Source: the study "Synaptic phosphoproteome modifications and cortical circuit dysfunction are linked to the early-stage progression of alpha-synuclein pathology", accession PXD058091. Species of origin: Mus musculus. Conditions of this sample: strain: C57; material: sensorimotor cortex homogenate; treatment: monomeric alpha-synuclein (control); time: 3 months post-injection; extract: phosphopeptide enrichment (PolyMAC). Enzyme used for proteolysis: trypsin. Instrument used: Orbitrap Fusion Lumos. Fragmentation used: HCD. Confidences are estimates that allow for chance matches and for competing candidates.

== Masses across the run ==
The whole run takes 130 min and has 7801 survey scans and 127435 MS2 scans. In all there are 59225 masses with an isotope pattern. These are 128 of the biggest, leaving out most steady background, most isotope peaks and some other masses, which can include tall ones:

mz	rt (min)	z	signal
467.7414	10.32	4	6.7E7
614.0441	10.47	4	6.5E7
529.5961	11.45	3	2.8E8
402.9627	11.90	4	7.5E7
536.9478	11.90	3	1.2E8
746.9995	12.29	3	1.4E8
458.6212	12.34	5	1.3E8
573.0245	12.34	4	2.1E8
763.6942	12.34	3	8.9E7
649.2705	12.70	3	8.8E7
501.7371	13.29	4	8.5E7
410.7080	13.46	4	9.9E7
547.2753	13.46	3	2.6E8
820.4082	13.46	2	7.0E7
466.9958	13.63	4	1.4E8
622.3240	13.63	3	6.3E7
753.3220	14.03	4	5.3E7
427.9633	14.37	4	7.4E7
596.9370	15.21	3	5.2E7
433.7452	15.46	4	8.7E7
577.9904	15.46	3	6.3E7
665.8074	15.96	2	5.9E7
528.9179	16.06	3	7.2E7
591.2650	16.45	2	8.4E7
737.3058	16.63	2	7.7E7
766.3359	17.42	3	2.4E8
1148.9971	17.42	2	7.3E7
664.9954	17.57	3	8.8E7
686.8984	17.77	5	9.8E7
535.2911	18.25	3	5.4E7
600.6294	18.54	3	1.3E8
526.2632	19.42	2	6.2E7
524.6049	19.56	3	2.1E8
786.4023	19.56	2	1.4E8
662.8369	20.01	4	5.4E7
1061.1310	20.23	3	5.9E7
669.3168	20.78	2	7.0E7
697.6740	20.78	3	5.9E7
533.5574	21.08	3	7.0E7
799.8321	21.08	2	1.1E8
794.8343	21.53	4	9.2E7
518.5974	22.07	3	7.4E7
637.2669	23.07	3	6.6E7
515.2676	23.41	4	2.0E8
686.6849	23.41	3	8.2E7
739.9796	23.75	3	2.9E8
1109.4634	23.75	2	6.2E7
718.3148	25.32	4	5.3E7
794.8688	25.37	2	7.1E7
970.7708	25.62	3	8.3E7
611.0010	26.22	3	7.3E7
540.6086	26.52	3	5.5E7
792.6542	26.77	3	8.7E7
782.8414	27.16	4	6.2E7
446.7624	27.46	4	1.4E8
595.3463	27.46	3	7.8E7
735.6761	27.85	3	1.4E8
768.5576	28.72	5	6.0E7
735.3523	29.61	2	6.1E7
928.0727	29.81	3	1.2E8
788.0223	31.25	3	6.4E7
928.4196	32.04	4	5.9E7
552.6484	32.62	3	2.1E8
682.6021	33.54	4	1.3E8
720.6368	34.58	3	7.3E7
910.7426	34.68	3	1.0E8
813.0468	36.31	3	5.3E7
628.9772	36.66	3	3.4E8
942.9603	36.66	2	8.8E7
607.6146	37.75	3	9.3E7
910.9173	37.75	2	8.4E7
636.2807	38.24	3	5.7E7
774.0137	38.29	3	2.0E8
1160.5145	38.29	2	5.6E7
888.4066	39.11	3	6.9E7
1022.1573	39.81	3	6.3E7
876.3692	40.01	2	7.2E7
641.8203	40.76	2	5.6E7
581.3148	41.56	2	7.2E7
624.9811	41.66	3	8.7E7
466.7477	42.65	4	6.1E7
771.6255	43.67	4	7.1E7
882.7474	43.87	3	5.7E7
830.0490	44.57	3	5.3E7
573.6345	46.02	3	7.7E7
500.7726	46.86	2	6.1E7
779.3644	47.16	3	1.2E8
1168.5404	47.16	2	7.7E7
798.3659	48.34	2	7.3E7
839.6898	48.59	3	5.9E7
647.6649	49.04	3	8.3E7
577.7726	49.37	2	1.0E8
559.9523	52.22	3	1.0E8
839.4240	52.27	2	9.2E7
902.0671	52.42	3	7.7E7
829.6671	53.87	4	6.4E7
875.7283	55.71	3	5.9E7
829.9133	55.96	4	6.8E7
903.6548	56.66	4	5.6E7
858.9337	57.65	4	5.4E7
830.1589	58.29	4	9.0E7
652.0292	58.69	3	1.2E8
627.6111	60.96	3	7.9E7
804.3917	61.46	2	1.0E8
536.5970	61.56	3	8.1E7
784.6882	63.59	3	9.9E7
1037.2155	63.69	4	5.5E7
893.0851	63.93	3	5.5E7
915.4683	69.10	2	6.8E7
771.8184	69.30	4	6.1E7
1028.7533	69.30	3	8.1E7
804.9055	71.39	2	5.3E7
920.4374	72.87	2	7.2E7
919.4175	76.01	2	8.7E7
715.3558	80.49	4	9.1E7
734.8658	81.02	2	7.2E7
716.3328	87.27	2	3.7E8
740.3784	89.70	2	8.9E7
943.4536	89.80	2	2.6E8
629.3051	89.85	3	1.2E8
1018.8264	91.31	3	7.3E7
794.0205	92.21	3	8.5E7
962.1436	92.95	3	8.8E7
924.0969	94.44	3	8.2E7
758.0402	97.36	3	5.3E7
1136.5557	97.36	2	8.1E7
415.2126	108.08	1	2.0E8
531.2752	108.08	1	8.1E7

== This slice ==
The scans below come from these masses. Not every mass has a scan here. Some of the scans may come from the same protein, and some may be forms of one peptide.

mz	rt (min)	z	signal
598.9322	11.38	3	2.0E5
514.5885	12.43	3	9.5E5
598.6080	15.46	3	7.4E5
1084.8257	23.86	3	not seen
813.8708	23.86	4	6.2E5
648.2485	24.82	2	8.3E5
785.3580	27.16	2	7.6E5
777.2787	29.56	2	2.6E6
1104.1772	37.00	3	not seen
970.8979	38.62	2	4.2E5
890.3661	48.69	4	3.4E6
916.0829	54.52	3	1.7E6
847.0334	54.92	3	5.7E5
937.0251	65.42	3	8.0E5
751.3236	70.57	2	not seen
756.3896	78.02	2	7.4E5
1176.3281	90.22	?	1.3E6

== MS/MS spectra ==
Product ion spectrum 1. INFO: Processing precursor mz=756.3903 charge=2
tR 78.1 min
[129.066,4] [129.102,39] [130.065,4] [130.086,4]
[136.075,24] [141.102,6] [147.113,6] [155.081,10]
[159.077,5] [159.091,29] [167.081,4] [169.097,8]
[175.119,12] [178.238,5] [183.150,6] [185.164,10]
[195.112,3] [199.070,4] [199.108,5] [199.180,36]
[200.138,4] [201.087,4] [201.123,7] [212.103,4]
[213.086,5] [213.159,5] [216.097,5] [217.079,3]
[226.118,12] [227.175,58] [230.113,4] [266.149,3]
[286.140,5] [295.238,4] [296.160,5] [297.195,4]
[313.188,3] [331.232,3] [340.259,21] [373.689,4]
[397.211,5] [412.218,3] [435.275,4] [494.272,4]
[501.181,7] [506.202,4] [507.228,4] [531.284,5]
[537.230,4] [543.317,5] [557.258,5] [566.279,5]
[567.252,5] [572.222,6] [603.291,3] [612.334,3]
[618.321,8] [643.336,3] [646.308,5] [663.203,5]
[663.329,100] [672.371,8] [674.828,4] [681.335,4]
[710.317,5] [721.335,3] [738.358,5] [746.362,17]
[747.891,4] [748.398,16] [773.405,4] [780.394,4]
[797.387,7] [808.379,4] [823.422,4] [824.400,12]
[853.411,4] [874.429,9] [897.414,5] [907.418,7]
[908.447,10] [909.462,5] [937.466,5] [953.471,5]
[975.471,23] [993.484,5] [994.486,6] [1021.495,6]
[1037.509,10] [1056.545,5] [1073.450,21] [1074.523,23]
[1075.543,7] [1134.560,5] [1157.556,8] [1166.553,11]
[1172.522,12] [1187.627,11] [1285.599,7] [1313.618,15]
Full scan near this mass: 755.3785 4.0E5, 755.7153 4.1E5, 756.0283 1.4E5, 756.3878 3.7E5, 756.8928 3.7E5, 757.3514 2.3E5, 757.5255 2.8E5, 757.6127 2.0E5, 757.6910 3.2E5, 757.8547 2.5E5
Assignments: 136.08 immonium Y | 175.12 y1 | 185.16 internal-IV-CO | 195.11 internal-PP | 199.18 a2 | 201.12 internal-VT | 212.10 internal-TQ-H2O | 213.16 internal-IV | 227.18 b2 | 230.11 internal-TQ | 340.26 b3 | 373.69 y6-H3PO4^2 | 537.23 y8^2 | 566.28 y4 | 646.31 y5-NH3 | 663.33 y5 | 746.36 y6-H3PO4 | 874.43 y7-H3PO4 | 975.47 y8-H3PO4 | 1073.45 y8 | 1172.52 y9 | 1187.63 y10-H3PO4 | 1285.60 y10
Likeliest peptide: ILIVTQT[+79.9663]PPYMR (0.98)

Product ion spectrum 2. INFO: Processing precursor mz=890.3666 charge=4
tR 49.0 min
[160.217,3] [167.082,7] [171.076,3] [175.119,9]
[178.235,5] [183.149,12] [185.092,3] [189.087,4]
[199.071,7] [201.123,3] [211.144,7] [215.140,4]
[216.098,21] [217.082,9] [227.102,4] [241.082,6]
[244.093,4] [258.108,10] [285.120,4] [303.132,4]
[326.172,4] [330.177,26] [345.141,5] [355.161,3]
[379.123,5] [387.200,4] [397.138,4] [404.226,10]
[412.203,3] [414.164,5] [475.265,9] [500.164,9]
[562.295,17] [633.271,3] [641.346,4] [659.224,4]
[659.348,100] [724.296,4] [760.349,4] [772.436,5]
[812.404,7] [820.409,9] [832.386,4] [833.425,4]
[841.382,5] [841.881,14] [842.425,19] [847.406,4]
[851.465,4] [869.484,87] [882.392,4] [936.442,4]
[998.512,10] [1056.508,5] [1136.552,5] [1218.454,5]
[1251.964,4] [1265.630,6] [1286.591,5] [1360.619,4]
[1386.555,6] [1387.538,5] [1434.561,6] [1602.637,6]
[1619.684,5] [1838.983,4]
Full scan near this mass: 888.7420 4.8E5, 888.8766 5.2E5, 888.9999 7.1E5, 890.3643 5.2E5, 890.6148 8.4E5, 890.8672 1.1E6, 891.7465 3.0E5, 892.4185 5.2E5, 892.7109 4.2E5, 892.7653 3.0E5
Assignments: 167.08 internal-PS-H2O | 175.12 y1 | 183.15 internal-PL-CO | 185.09 internal-PS | 189.09 internal-SE-CO | 199.07 b2-NH3 | 211.14 internal-PL | 216.10 b2 | 217.08 internal-SE | 227.10 internal-EP | 244.09 internal-DQ | 258.11 internal-QE | 285.12 b3-H2O | 303.13 b3 | 330.18 y7^2 | 345.14 internal-QSE | 355.16 internal-QEP | 387.20 y4-NH3 | 404.23 y4 | 414.16 b4-H2O | 475.27 y5 | 562.30 y6 | 659.35 y7 | 772.44 y8 | 869.48 y9
Likeliest peptide: SQSELDDQHDYDS[+79.9663]VASDEDTDQEPLPSAGATR (0.35) or SQSELDDQHDYDSVAS[+79.9663]DEDTDQEPLPSAGATR (0.25) or SQSELDDQHDYDSVASDEDT[+79.9663]DQEPLPSAGATR (0.15) or SQSELDDQHDY[+79.9663]DSVASDEDTDQEPLPSAGATR (0.10) or something else (0.15)

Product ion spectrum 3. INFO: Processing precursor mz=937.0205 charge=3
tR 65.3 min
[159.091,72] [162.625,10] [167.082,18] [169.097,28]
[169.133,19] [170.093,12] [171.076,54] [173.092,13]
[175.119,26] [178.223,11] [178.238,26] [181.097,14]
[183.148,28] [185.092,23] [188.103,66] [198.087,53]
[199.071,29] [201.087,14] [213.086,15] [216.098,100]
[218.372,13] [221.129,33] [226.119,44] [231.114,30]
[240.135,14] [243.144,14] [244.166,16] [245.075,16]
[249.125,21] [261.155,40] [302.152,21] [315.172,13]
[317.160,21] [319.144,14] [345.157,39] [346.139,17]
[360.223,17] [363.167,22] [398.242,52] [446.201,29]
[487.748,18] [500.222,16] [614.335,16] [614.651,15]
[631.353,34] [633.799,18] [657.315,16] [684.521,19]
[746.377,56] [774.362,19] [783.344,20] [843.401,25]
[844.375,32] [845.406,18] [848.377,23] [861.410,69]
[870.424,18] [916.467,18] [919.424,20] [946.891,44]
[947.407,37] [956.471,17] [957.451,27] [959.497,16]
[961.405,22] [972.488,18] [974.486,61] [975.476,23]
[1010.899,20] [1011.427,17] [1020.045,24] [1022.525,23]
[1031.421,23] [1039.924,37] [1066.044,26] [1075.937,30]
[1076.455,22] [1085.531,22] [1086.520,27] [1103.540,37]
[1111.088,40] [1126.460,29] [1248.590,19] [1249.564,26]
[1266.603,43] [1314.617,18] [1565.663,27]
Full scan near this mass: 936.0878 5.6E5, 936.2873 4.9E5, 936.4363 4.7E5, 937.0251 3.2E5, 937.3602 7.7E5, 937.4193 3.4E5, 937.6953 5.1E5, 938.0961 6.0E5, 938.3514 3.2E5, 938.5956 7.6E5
Assignments: 159.09 immonium W | 173.09 internal-TA | 188.10 a2 | 198.09 b2-H2O | 199.07 b2-NH3 | 216.10 b2 | 221.13 internal-TF-CO | 231.11 internal-TF-H2O | 243.14 y2-H2O | 245.08 internal-ED | 249.13 internal-TF | 261.16 y2 | 345.16 b3-H2O | 346.14 b3-NH3 | 360.22 y3 | 363.17 b3 | 446.20 b4-H2O | 487.75 y8^2 | 614.34 y5-NH3 | 631.35 y5 | 633.80 y10^2 | 746.38 y6 | 783.34 y13-H3PO4^2 | 843.40 y7-H2O | 844.38 y7-NH3 | 861.41 y7 | 956.47 y8-H2O | 957.45 y8-NH3 | 974.49 y8 | 1085.53 y9-H2O | 1086.52 y9-NH3 | 1103.54 y9 | 1248.59 y10-H2O | 1249.56 y10-NH3 | 1266.60 y10 | 1565.66 y13-H3PO4
Likeliest peptide: NTFTAWS[+79.9663]EEDS[+79.9663]DYEIDDRDVNK (0.85) or something else (0.15)

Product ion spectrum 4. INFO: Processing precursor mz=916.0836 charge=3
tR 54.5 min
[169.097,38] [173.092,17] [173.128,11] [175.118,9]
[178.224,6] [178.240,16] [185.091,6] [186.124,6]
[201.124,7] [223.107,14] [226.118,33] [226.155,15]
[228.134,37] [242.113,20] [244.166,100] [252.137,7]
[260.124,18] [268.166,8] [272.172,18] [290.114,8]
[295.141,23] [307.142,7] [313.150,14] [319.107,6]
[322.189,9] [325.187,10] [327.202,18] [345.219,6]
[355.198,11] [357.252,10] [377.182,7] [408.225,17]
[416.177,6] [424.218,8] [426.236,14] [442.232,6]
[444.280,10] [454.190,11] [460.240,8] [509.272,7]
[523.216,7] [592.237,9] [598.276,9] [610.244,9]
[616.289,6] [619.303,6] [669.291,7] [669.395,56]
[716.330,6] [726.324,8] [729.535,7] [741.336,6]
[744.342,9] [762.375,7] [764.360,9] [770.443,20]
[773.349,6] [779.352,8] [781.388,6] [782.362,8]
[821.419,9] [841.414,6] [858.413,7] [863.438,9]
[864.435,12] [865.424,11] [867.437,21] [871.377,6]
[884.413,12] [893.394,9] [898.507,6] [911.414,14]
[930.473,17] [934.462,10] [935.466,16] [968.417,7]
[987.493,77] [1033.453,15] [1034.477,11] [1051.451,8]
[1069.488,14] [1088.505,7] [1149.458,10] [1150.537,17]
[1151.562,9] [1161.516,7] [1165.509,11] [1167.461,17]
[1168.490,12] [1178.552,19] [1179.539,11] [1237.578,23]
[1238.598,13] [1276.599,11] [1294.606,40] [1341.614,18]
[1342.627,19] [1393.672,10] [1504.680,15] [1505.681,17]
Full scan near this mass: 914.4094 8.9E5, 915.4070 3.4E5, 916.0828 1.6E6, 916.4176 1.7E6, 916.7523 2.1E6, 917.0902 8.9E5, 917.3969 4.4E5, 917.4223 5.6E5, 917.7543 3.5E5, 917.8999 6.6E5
Assignments: 173.09 b2 | 226.16 y2-H2O | 228.13 internal-AVG | 242.11 b3-H2O | 244.17 y2 | 260.12 b3 | 268.17 internal-PAV | 295.14 internal-PQS-H2O | 313.15 internal-PQS | 319.11 internal-GC[+57.0215]T | 325.19 internal-PAVG | 355.20 b4-H2O | 357.25 y3 | 426.24 internal-PQSL | 442.23 b5-H2O | 444.28 y4 | 460.24 b5 | 616.29 b7-H3PO4 | 619.30 y11^2 | 669.40 y6 | 770.44 y7 | 781.39 y15^2 | 930.47 y8 | 987.49 y9 | 1150.54 y10 | 1167.46 b12-H2O | 1237.58 y11 | 1238.60 y25-H3PO4^2 | 1276.60 y12-H2O | 1294.61 y12 | 1393.67 y13
Likeliest peptide: TASISSS[+79.9663]PSEGTPAVGSYGC[+57.0215]TPQSLPK (0.60) or TASISS[+79.9663]SPSEGTPAVGSYGC[+57.0215]TPQSLPK (0.10) or TASISSSPSEGT[+79.9663]PAVGSYGC[+57.0215]TPQSLPK (0.10) or TASISSSPS[+79.9663]EGTPAVGSYGC[+57.0215]TPQSLPK (0.10)

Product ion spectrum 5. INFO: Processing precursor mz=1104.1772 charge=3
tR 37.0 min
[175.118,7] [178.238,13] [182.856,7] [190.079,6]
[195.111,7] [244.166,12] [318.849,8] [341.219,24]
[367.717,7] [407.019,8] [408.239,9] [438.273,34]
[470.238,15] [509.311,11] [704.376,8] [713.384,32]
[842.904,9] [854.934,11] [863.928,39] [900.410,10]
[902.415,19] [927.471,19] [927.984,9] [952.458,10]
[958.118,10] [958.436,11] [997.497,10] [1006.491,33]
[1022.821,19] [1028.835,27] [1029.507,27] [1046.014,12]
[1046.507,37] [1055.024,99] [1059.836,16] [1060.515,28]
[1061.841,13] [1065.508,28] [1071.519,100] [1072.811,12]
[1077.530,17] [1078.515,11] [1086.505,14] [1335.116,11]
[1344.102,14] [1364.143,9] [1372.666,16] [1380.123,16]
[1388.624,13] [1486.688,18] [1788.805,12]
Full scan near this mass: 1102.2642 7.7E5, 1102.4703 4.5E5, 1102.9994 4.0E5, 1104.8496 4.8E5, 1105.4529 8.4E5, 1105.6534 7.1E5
Assignments: 244.17 y2 | 341.22 y3 | 438.27 y4 | 470.24 b4 | 509.31 y5 | 704.38 y13-H2O^2 | 713.38 y13^2 | 854.93 y16-H2O^2 | 863.93 y16^2 | 1006.49 b10 | 1060.52 b11-NH3 | 1071.52 precursor-H3PO4^3 | 1077.53 b11 | 1486.69 b16-H3PO4
Likeliest peptide: ESPRPPAAAEAPAGS[+79.9663]DGEDGGRRDFVEAPPPK (0.90)

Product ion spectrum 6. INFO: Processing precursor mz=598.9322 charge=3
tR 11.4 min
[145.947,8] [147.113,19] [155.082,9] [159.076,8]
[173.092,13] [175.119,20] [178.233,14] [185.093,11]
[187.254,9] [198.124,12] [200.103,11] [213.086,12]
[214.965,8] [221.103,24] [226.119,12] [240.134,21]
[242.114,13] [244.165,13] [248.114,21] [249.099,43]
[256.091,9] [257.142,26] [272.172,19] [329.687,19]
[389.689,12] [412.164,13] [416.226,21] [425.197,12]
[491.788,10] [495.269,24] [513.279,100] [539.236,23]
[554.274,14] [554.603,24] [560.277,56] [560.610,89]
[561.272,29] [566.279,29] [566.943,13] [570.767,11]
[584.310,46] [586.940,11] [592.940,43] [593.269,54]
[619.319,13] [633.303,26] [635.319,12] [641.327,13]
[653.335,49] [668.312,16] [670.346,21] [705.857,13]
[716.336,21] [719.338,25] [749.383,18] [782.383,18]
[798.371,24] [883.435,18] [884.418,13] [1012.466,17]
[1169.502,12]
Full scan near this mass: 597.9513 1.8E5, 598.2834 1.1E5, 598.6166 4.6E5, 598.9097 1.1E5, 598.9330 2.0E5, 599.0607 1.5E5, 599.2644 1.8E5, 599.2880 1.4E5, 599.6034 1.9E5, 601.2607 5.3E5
Assignments: 155.08 internal-PG | 175.12 y1 | 185.09 internal-SP | 200.10 y4-NH3^2 | 226.12 internal-APG | 242.11 internal-PGS | 248.11 b2-H2O | 249.10 b2-NH3 | 257.14 y5^2 | 272.17 y2 | 412.16 b3-NH3 | 416.23 y4 | 495.27 y5-H2O | 513.28 y5 | 539.24 b4-H2O | 566.28 precursor-H3PO4^3 | 653.34 y7-H3PO4 | 668.31 b5-NH3 | 782.38 y8-H3PO4 | 883.44 y9-H3PO4 | 1012.47 y10-H3PO4
Likeliest peptide: QHYQKETES[+79.9663]APGSPR (0.98)

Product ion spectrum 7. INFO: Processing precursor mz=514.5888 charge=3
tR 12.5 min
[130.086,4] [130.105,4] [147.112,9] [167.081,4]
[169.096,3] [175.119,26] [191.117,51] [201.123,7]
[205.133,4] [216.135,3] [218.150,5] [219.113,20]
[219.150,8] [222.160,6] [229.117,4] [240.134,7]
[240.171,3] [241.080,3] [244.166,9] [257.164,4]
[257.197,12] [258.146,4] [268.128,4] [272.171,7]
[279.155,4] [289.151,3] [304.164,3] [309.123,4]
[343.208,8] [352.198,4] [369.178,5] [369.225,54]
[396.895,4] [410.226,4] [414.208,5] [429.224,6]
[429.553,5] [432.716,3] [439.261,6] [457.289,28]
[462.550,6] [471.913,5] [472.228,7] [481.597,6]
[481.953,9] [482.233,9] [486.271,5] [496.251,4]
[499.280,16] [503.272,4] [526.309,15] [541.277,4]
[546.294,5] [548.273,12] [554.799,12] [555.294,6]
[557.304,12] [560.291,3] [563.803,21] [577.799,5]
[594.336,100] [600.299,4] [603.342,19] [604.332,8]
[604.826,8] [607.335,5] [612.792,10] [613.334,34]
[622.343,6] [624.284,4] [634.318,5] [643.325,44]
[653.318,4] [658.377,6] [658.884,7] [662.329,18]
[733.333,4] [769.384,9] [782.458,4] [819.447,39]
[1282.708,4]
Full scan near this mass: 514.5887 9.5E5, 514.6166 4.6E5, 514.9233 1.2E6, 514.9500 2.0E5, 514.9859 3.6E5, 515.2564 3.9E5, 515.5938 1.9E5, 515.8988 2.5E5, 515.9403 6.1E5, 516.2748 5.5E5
Assignments: 175.12 y1 | 191.12 a2 | 219.11 b2 | 343.21 y3-NH3 | 457.29 y4 | 499.28 y9-H3PO4^2 | 526.31 y5-H3PO4 | 548.27 y9^2 | 563.80 y10-H3PO4^2 | 612.79 y10^2 | 613.33 y11-H3PO4^2 | 624.28 y5 | 653.32 y11-H2O^2 | 662.33 y11^2 | 782.46 y7-H3PO4
Likeliest peptide: AFVESQQKS[+79.9663]PGKR (0.99)

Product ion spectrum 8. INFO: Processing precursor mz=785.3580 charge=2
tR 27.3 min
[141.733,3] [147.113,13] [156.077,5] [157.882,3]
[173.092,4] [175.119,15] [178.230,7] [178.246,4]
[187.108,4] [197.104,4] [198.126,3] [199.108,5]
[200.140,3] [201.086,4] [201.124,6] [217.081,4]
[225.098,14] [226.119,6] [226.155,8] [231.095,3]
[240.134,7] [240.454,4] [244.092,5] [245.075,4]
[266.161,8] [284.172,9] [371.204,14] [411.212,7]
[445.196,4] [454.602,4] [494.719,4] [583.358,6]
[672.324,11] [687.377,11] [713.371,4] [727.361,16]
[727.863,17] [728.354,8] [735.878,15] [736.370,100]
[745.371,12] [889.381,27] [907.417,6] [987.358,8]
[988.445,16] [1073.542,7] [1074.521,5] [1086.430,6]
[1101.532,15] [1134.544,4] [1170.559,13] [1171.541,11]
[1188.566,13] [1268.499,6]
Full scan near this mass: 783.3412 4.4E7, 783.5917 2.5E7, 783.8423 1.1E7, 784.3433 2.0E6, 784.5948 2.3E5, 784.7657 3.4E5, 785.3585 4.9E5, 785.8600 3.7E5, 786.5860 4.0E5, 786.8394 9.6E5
Assignments: 147.11 y1 | 197.10 internal-SH-CO | 201.12 internal-IS | 217.08 internal-SE | 225.10 internal-SH | 245.08 internal-ED | 266.16 y2-H2O | 284.17 y2 | 371.20 y3 | 411.21 b4-H3PO4 | 445.20 b8-H3PO4^2 | 583.36 y5 | 736.37 precursor-H3PO4^2 | 889.38 b8-H3PO4 | 987.36 b8 | 988.45 b9-H3PO4 | 1086.43 b9 | 1101.53 b10-H3PO4 | 1188.57 b11-H3PO4
Likeliest peptide: RQGS[+79.9663]FSEDVISHK (0.70) or RQGSFS[+79.9663]EDVISHK (0.30)

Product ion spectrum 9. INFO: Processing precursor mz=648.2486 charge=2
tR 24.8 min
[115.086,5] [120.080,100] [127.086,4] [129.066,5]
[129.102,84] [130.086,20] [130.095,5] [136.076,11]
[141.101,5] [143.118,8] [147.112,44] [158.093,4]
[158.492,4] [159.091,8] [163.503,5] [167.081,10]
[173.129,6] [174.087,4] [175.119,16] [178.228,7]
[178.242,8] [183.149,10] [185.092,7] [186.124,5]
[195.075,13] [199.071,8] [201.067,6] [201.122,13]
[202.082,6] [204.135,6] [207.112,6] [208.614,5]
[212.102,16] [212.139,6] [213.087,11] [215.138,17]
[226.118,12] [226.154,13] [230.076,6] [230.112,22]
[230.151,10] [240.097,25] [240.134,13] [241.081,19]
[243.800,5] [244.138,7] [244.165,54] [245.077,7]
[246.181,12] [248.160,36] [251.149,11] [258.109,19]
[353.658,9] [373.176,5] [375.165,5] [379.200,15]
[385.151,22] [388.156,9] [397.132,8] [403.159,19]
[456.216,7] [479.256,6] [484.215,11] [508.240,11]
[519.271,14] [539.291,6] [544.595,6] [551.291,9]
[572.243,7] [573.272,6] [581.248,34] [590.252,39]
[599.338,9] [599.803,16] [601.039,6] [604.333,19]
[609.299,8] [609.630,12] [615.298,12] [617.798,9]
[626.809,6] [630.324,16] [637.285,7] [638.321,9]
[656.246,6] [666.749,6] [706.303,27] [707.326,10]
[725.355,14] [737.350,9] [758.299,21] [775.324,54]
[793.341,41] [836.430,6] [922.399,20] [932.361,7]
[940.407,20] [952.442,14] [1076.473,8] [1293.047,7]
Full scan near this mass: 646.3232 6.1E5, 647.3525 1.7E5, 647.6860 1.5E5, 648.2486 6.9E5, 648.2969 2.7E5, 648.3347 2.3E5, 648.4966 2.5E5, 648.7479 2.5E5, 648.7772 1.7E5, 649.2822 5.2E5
Assignments: 120.08 immonium F | 129.10 y1-H2O | 130.09 y1-NH3 | 147.11 y1 | 230.11 a2 | 230.15 y2-H2O | 240.10 b2-H2O | 241.08 b2-NH3 | 248.16 y2 | 258.11 b2 | 353.66 y6-H3PO4^2 | 379.20 y3 | 508.24 y4 | 637.29 y5 | 706.30 y6-H3PO4 | 793.34 y7-H3PO4 | 940.41 y8-H3PO4
Likeliest peptide: QEFSS[+79.9663]EEMTK (0.95)

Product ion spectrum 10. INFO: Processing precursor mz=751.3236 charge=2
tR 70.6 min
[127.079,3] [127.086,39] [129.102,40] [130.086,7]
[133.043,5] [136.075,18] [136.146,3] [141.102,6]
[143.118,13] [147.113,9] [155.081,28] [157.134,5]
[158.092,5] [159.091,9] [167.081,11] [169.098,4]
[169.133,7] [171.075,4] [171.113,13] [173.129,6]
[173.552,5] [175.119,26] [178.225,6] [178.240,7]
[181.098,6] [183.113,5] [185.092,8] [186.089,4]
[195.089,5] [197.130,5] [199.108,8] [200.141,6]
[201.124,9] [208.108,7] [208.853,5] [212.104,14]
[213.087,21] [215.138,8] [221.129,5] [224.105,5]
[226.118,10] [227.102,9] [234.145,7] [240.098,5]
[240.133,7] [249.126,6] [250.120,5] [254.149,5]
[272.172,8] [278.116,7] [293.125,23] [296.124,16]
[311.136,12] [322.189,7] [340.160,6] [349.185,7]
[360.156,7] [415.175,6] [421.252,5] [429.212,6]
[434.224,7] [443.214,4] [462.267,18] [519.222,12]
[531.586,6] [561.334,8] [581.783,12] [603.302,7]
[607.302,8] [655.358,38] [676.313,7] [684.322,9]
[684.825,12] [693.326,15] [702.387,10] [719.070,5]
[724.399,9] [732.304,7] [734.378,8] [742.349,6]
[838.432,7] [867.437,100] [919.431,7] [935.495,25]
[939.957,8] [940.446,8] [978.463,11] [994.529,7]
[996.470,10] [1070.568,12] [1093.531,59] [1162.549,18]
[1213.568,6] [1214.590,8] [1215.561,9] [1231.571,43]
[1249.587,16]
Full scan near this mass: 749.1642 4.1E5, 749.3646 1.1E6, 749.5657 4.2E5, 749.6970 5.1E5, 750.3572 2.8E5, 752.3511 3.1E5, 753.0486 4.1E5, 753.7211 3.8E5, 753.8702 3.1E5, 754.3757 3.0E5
Assignments: 127.09 a2 | 155.08 b2 | 158.09 y1-NH3 | 175.12 y1 | 224.11 b3-H2O | 311.14 b4-H3PO4 | 322.19 y2 | 360.16 internal-PDF | 421.25 y3 | 434.22 y7^2 | 581.78 y10-H3PO4^2 | 655.36 y5 | 693.33 internal-PDFSVF | 867.44 y7 | 978.46 y8-H2O | 996.47 y8 | 1093.53 y9 | 1162.55 y10-H3PO4 | 1249.59 y11-H3PO4
Likeliest peptide: GPSS[+79.9663]PEPDFSVFR (0.98)

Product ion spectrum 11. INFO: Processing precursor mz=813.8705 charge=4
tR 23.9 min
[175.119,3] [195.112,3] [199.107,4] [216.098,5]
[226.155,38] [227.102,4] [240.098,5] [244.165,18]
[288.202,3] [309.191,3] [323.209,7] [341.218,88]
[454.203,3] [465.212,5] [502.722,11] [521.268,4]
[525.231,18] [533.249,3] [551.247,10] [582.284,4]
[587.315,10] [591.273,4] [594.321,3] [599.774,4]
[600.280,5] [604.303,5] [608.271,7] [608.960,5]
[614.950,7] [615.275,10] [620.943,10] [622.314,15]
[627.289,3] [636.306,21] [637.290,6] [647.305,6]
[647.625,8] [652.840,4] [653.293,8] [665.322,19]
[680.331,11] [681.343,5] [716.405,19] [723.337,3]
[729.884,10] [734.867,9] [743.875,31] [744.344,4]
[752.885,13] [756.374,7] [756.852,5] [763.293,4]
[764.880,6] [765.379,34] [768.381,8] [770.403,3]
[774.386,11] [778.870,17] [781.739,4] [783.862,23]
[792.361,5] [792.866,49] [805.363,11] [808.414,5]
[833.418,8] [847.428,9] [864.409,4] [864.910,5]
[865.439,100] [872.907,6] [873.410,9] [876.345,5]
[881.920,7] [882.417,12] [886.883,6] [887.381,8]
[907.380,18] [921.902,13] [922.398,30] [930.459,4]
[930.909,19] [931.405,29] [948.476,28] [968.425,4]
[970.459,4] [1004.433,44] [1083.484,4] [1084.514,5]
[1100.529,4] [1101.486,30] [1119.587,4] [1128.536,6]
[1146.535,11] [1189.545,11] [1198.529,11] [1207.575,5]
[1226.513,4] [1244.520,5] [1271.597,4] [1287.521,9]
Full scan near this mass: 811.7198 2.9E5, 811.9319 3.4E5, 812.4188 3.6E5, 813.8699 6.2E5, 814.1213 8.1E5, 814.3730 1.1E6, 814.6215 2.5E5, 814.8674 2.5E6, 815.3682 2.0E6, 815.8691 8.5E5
Assignments: 240.10 b2-NH3 | 465.21 y4 | 502.72 y9^2 | 551.25 y10^2 | 587.32 internal-PPPPPT | 599.77 y11^2 | 600.28 y11^2 iso1 | 620.94 b16^3 | 653.29 b17^3 | 680.33 internal-PPREEA | 723.34 y14-H2O^2 | 881.92 b16-H3PO4^2 | 882.42 b16-H3PO4^2 iso1 | 886.88 b15-NH3^2 | 887.38 b15-NH3^2 iso1 | 907.38 y8 | 921.90 b16-H2O^2 | 922.40 b16-NH3^2 | 930.91 b16^2 | 931.41 b16^2 iso1 | 1004.43 y9 | 1083.48 y10-H2O | 1101.49 y10 | 1198.53 y11
Likeliest peptide: QQSQPTKESS[+79.9663]PPREEAPPPPPPTEDSC[+57.0215]AK (0.60) or QQSQPTKES[+79.9663]SPPREEAPPPPPPTEDSC[+57.0215]AK (0.15) or QQS[+79.9663]QPTKESSPPREEAPPPPPPTEDSC[+57.0215]AK (0.10) or something else (0.15)

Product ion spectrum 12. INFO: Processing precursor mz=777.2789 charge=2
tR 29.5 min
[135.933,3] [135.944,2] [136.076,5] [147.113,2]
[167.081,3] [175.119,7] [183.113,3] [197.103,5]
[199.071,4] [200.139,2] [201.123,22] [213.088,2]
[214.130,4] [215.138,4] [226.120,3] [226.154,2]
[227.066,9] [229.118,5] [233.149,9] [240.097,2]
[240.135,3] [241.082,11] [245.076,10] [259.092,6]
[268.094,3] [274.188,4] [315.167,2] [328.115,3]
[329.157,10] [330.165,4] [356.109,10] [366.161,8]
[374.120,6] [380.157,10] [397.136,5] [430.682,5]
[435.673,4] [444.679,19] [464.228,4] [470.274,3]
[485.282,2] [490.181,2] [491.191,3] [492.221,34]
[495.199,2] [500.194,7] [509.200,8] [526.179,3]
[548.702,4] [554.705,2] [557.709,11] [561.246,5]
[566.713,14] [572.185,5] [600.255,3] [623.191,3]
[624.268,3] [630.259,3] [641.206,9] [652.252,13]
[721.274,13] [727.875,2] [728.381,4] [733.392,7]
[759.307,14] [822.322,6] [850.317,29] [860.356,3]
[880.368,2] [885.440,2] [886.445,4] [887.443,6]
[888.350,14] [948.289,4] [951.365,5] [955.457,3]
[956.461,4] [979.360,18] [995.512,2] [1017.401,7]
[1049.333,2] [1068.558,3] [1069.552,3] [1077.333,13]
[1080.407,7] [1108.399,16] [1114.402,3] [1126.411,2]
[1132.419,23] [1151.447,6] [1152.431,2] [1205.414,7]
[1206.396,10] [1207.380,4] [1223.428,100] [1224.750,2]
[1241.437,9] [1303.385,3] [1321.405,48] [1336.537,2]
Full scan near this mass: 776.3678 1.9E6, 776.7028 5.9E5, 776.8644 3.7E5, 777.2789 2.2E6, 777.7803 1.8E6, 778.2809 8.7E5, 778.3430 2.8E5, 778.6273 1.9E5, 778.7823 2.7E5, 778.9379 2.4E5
Assignments: 136.08 immonium Y | 197.10 b2-NH3 | 201.12 internal-DI-CO | 214.13 b2 | 215.14 y2-H2O | 227.07 internal-ED-H2O | 229.12 internal-DI | 233.15 y2 | 241.08 internal-EE-H2O | 245.08 internal-ED | 259.09 internal-EE | 329.16 b3 | 330.17 y3-H2O | 356.11 internal-EED-H2O | 374.12 internal-EED | 464.23 a4 | 490.18 b8-H3PO4^2 | 492.22 b4 | 554.71 b9-H3PO4^2 | 652.25 b5 | 721.27 b6-H3PO4 | 850.32 b7-H3PO4 | 948.29 b7 | 979.36 b8-H3PO4 | 1049.33 a8 | 1077.33 b8 | 1108.40 b9-H3PO4 | 1207.38 y9-H2O | 1223.43 b10-H3PO4 | 1303.39 b10-H2O | 1321.41 b10
Likeliest peptide: GRDYC[+57.0215]S[+79.9663]EEEDIT (0.99)

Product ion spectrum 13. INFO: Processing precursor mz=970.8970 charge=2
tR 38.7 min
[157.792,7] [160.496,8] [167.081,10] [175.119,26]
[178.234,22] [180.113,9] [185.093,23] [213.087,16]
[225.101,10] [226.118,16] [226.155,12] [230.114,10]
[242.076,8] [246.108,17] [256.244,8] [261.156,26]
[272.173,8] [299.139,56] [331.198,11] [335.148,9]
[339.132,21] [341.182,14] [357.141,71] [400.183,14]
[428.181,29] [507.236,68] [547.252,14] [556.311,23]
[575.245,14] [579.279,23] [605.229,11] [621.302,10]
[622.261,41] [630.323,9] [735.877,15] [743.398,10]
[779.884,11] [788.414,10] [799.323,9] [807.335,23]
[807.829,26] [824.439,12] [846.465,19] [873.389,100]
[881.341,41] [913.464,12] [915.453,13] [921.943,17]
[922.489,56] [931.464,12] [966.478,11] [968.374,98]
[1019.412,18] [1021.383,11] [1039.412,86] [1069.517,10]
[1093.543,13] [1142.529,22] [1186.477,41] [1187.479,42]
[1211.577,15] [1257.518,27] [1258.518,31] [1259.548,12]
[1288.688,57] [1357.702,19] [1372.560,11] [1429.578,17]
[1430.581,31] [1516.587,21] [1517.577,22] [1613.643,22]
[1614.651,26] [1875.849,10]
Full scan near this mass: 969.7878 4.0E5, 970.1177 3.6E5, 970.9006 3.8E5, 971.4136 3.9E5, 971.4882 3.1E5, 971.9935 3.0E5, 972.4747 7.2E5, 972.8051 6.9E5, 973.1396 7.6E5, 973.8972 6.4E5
Assignments: no ion series assigned
Likeliest peptide: not identified
Several fragments fit a peptide of similar m/z: YYPSGDAFASGSDDATC[+57.0215]R, charge 2, m/z 970.39; its peaks: 175.12 y1 | 335.15 y2 | 507.24 y4 | 622.26 y5 | 881.34 y8 | 968.37 y9 | 1039.41 y10 | 1186.48 y11 | 1257.52 y12 | 1516.59 y15 | 1613.64 y16

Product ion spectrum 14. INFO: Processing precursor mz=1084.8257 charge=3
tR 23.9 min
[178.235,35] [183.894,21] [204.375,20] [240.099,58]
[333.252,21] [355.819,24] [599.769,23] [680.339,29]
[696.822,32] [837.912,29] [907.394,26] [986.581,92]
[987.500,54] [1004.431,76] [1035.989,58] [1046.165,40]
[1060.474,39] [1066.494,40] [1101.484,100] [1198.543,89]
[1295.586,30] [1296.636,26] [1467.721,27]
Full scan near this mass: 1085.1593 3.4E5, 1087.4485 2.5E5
Assignments: 240.10 b2-NH3 | 599.77 y11^2 | 696.82 y13^2 | 1004.43 y9 | 1101.48 y10 | 1198.54 y11 | 1295.59 y12
Likeliest peptide: QQSQPTKESS[+79.9663]PPREEAPPPPPPTEDSC[+57.0215]AK (0.30) or QQSQPTKES[+79.9663]SPPREEAPPPPPPTEDSC[+57.0215]AK (0.10) or QQS[+79.9663]QPTKESSPPREEAPPPPPPTEDSC[+57.0215]AK (0.10) or QQSQPT[+79.9663]KESSPPREEAPPPPPPTEDSC[+57.0215]AK (0.05) or something else (0.45)

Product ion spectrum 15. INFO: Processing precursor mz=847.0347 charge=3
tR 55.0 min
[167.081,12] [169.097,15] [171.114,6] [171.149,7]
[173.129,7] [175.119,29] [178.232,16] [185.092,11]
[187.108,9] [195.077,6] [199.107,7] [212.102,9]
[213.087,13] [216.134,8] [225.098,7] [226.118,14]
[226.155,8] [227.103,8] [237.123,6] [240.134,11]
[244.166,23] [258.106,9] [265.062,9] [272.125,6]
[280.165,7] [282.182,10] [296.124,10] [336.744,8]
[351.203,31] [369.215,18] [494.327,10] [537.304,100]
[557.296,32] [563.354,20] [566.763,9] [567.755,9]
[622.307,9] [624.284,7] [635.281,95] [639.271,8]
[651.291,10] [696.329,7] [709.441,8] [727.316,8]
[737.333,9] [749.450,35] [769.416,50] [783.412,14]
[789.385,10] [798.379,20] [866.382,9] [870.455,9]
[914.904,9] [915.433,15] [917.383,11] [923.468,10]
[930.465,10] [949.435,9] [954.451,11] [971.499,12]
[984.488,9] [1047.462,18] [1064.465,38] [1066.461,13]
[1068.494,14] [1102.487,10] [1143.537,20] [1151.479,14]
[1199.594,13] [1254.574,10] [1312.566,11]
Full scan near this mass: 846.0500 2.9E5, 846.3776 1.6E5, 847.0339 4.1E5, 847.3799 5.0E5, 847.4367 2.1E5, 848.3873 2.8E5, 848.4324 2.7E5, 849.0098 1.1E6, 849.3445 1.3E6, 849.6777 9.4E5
Assignments: 175.12 y1 | 622.31 y6 | 737.33 y7 | 866.38 y8 | 915.43 b9-H3PO4 | 1047.46 y10-NH3 | 1064.47 y10 | 1151.48 y11
Likeliest peptide: S[+79.9663]LSKSDSDLLTC[+57.0215]SPTEDATMGSR picked at isotope +1 (0.25) or SLSKSDSDLLTC[+57.0215]S[+79.9663]PTEDATMGSR picked at isotope +1 (0.15) or SLSKSDSDLLT[+79.9663]C[+57.0215]SPTEDATMGSR picked at isotope +1 (0.10) or SLSKS[+79.9663]DSDLLTC[+57.0215]SPTEDATMGSR picked at isotope +1 (0.05) or something else (0.45)

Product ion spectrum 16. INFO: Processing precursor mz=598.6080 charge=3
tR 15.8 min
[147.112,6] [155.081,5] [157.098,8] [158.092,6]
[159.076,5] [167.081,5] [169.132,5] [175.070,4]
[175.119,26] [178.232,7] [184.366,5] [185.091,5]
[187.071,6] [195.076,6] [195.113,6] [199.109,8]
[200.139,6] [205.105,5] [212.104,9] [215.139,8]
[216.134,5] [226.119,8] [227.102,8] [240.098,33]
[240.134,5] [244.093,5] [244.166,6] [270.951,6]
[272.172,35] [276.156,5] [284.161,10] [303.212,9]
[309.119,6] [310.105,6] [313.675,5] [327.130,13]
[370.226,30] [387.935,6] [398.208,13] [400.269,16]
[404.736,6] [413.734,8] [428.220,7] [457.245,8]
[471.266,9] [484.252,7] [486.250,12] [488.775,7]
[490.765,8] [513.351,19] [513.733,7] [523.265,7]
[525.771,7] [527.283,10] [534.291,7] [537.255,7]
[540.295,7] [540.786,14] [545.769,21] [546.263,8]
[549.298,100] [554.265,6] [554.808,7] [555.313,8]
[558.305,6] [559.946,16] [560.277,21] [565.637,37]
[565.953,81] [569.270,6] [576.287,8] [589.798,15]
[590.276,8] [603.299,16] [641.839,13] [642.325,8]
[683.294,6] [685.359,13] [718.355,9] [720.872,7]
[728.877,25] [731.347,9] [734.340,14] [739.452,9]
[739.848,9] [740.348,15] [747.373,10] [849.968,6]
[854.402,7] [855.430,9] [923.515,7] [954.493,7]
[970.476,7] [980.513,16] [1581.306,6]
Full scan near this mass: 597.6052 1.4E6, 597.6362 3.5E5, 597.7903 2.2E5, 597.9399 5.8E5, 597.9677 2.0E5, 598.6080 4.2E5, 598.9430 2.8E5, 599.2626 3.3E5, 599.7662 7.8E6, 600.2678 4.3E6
Assignments: 158.09 y1-NH3 | 175.12 y1 | 212.10 a2 | 240.10 b2 | 272.17 y2 | 309.12 b3-H2O | 310.11 b3-NH3 | 327.13 b3 | 370.23 y6^2 | 400.27 y3 | 404.74 y7-H3PO4^2 | 490.77 y9-H3PO4^2 | 513.35 y4 | 554.81 y10-H3PO4^2 | 555.31 y10-H3PO4^2 iso1 | 565.95 precursor-H3PO4^3 | 641.84 y12-H3PO4^2 | 685.36 y13-H3PO4^2 | 728.88 y14-H3PO4^2 | 734.34 y13^2 | 739.45 y6 | 980.51 y9-H3PO4
Likeliest peptide: [-17.0265]-QQSSSSKGDS[+79.9663]PELKPR (0.99)

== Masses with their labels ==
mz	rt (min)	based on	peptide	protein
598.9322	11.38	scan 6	QHYQKETES[+79.9663]APGSPR	Larp1
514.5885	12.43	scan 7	AFVESQQKS[+79.9663]PGKR	Macf1
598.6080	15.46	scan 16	[-17.0265]-QQSSSSKGDS[+79.9663]PELKPR	Dab2ip
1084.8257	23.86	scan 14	QQSQPTKESS[+79.9663]PPREEAPPPPPPTEDSC[+57.0215]AK (only a guess)	Satb2, if the peptide is right
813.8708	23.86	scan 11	QQSQPTKESS[+79.9663]PPREEAPPPPPPTEDSC[+57.0215]AK (site uncertain)	Satb2
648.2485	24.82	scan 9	QEFSS[+79.9663]EEMTK	Vcam1
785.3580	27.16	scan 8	RQGS[+79.9663]FSEDVISHK (site uncertain)	Macf1
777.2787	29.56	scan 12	GRDYC[+57.0215]S[+79.9663]EEEDIT	Uncharacterized protein C1orf21 homolog (Q8K207)
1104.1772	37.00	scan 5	ESPRPPAAAEAPAGS[+79.9663]DGEDGGRRDFVEAPPPK	Larp1
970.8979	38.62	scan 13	unlabelled	-
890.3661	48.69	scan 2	SQSELDDQHDYDS[+79.9663]VASDEDTDQEPLPSAGATR (site uncertain)	Git1
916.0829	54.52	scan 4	TASISSS[+79.9663]PSEGTPAVGSYGC[+57.0215]TPQSLPK (site uncertain)	Larp1
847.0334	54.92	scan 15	S[+79.9663]LSKSDSDLLTC[+57.0215]SPTEDATMGSR picked at isotope +1 (only a guess)	Anks1a, if the peptide is right
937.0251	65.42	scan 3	NTFTAWS[+79.9663]EEDS[+79.9663]DYEIDDRDVNK	Larp1
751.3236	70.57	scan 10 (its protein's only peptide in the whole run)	GPSS[+79.9663]PEPDFSVFR	Cdh22 (rests on one peptide)
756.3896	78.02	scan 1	ILIVTQT[+79.9663]PPYMR	Larp1
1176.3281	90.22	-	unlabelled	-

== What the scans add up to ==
- Scans 1, 3, 4, 5 and 6: 5 peptides of La-related protein 1 (Larp1, Q6ZQ58). These scans cover residues 67-98, 486-500, 598-631 and 822-848 of its 1072 residues.
- Scans 7 and 8: 2 peptides of Microtubule-actin cross-linking factor 1, isoforms 1/2/3/4 (Macf1, Q9QXZ0). These scans cover residues 1359-1371 and 3886-3898 of its 7354 residues.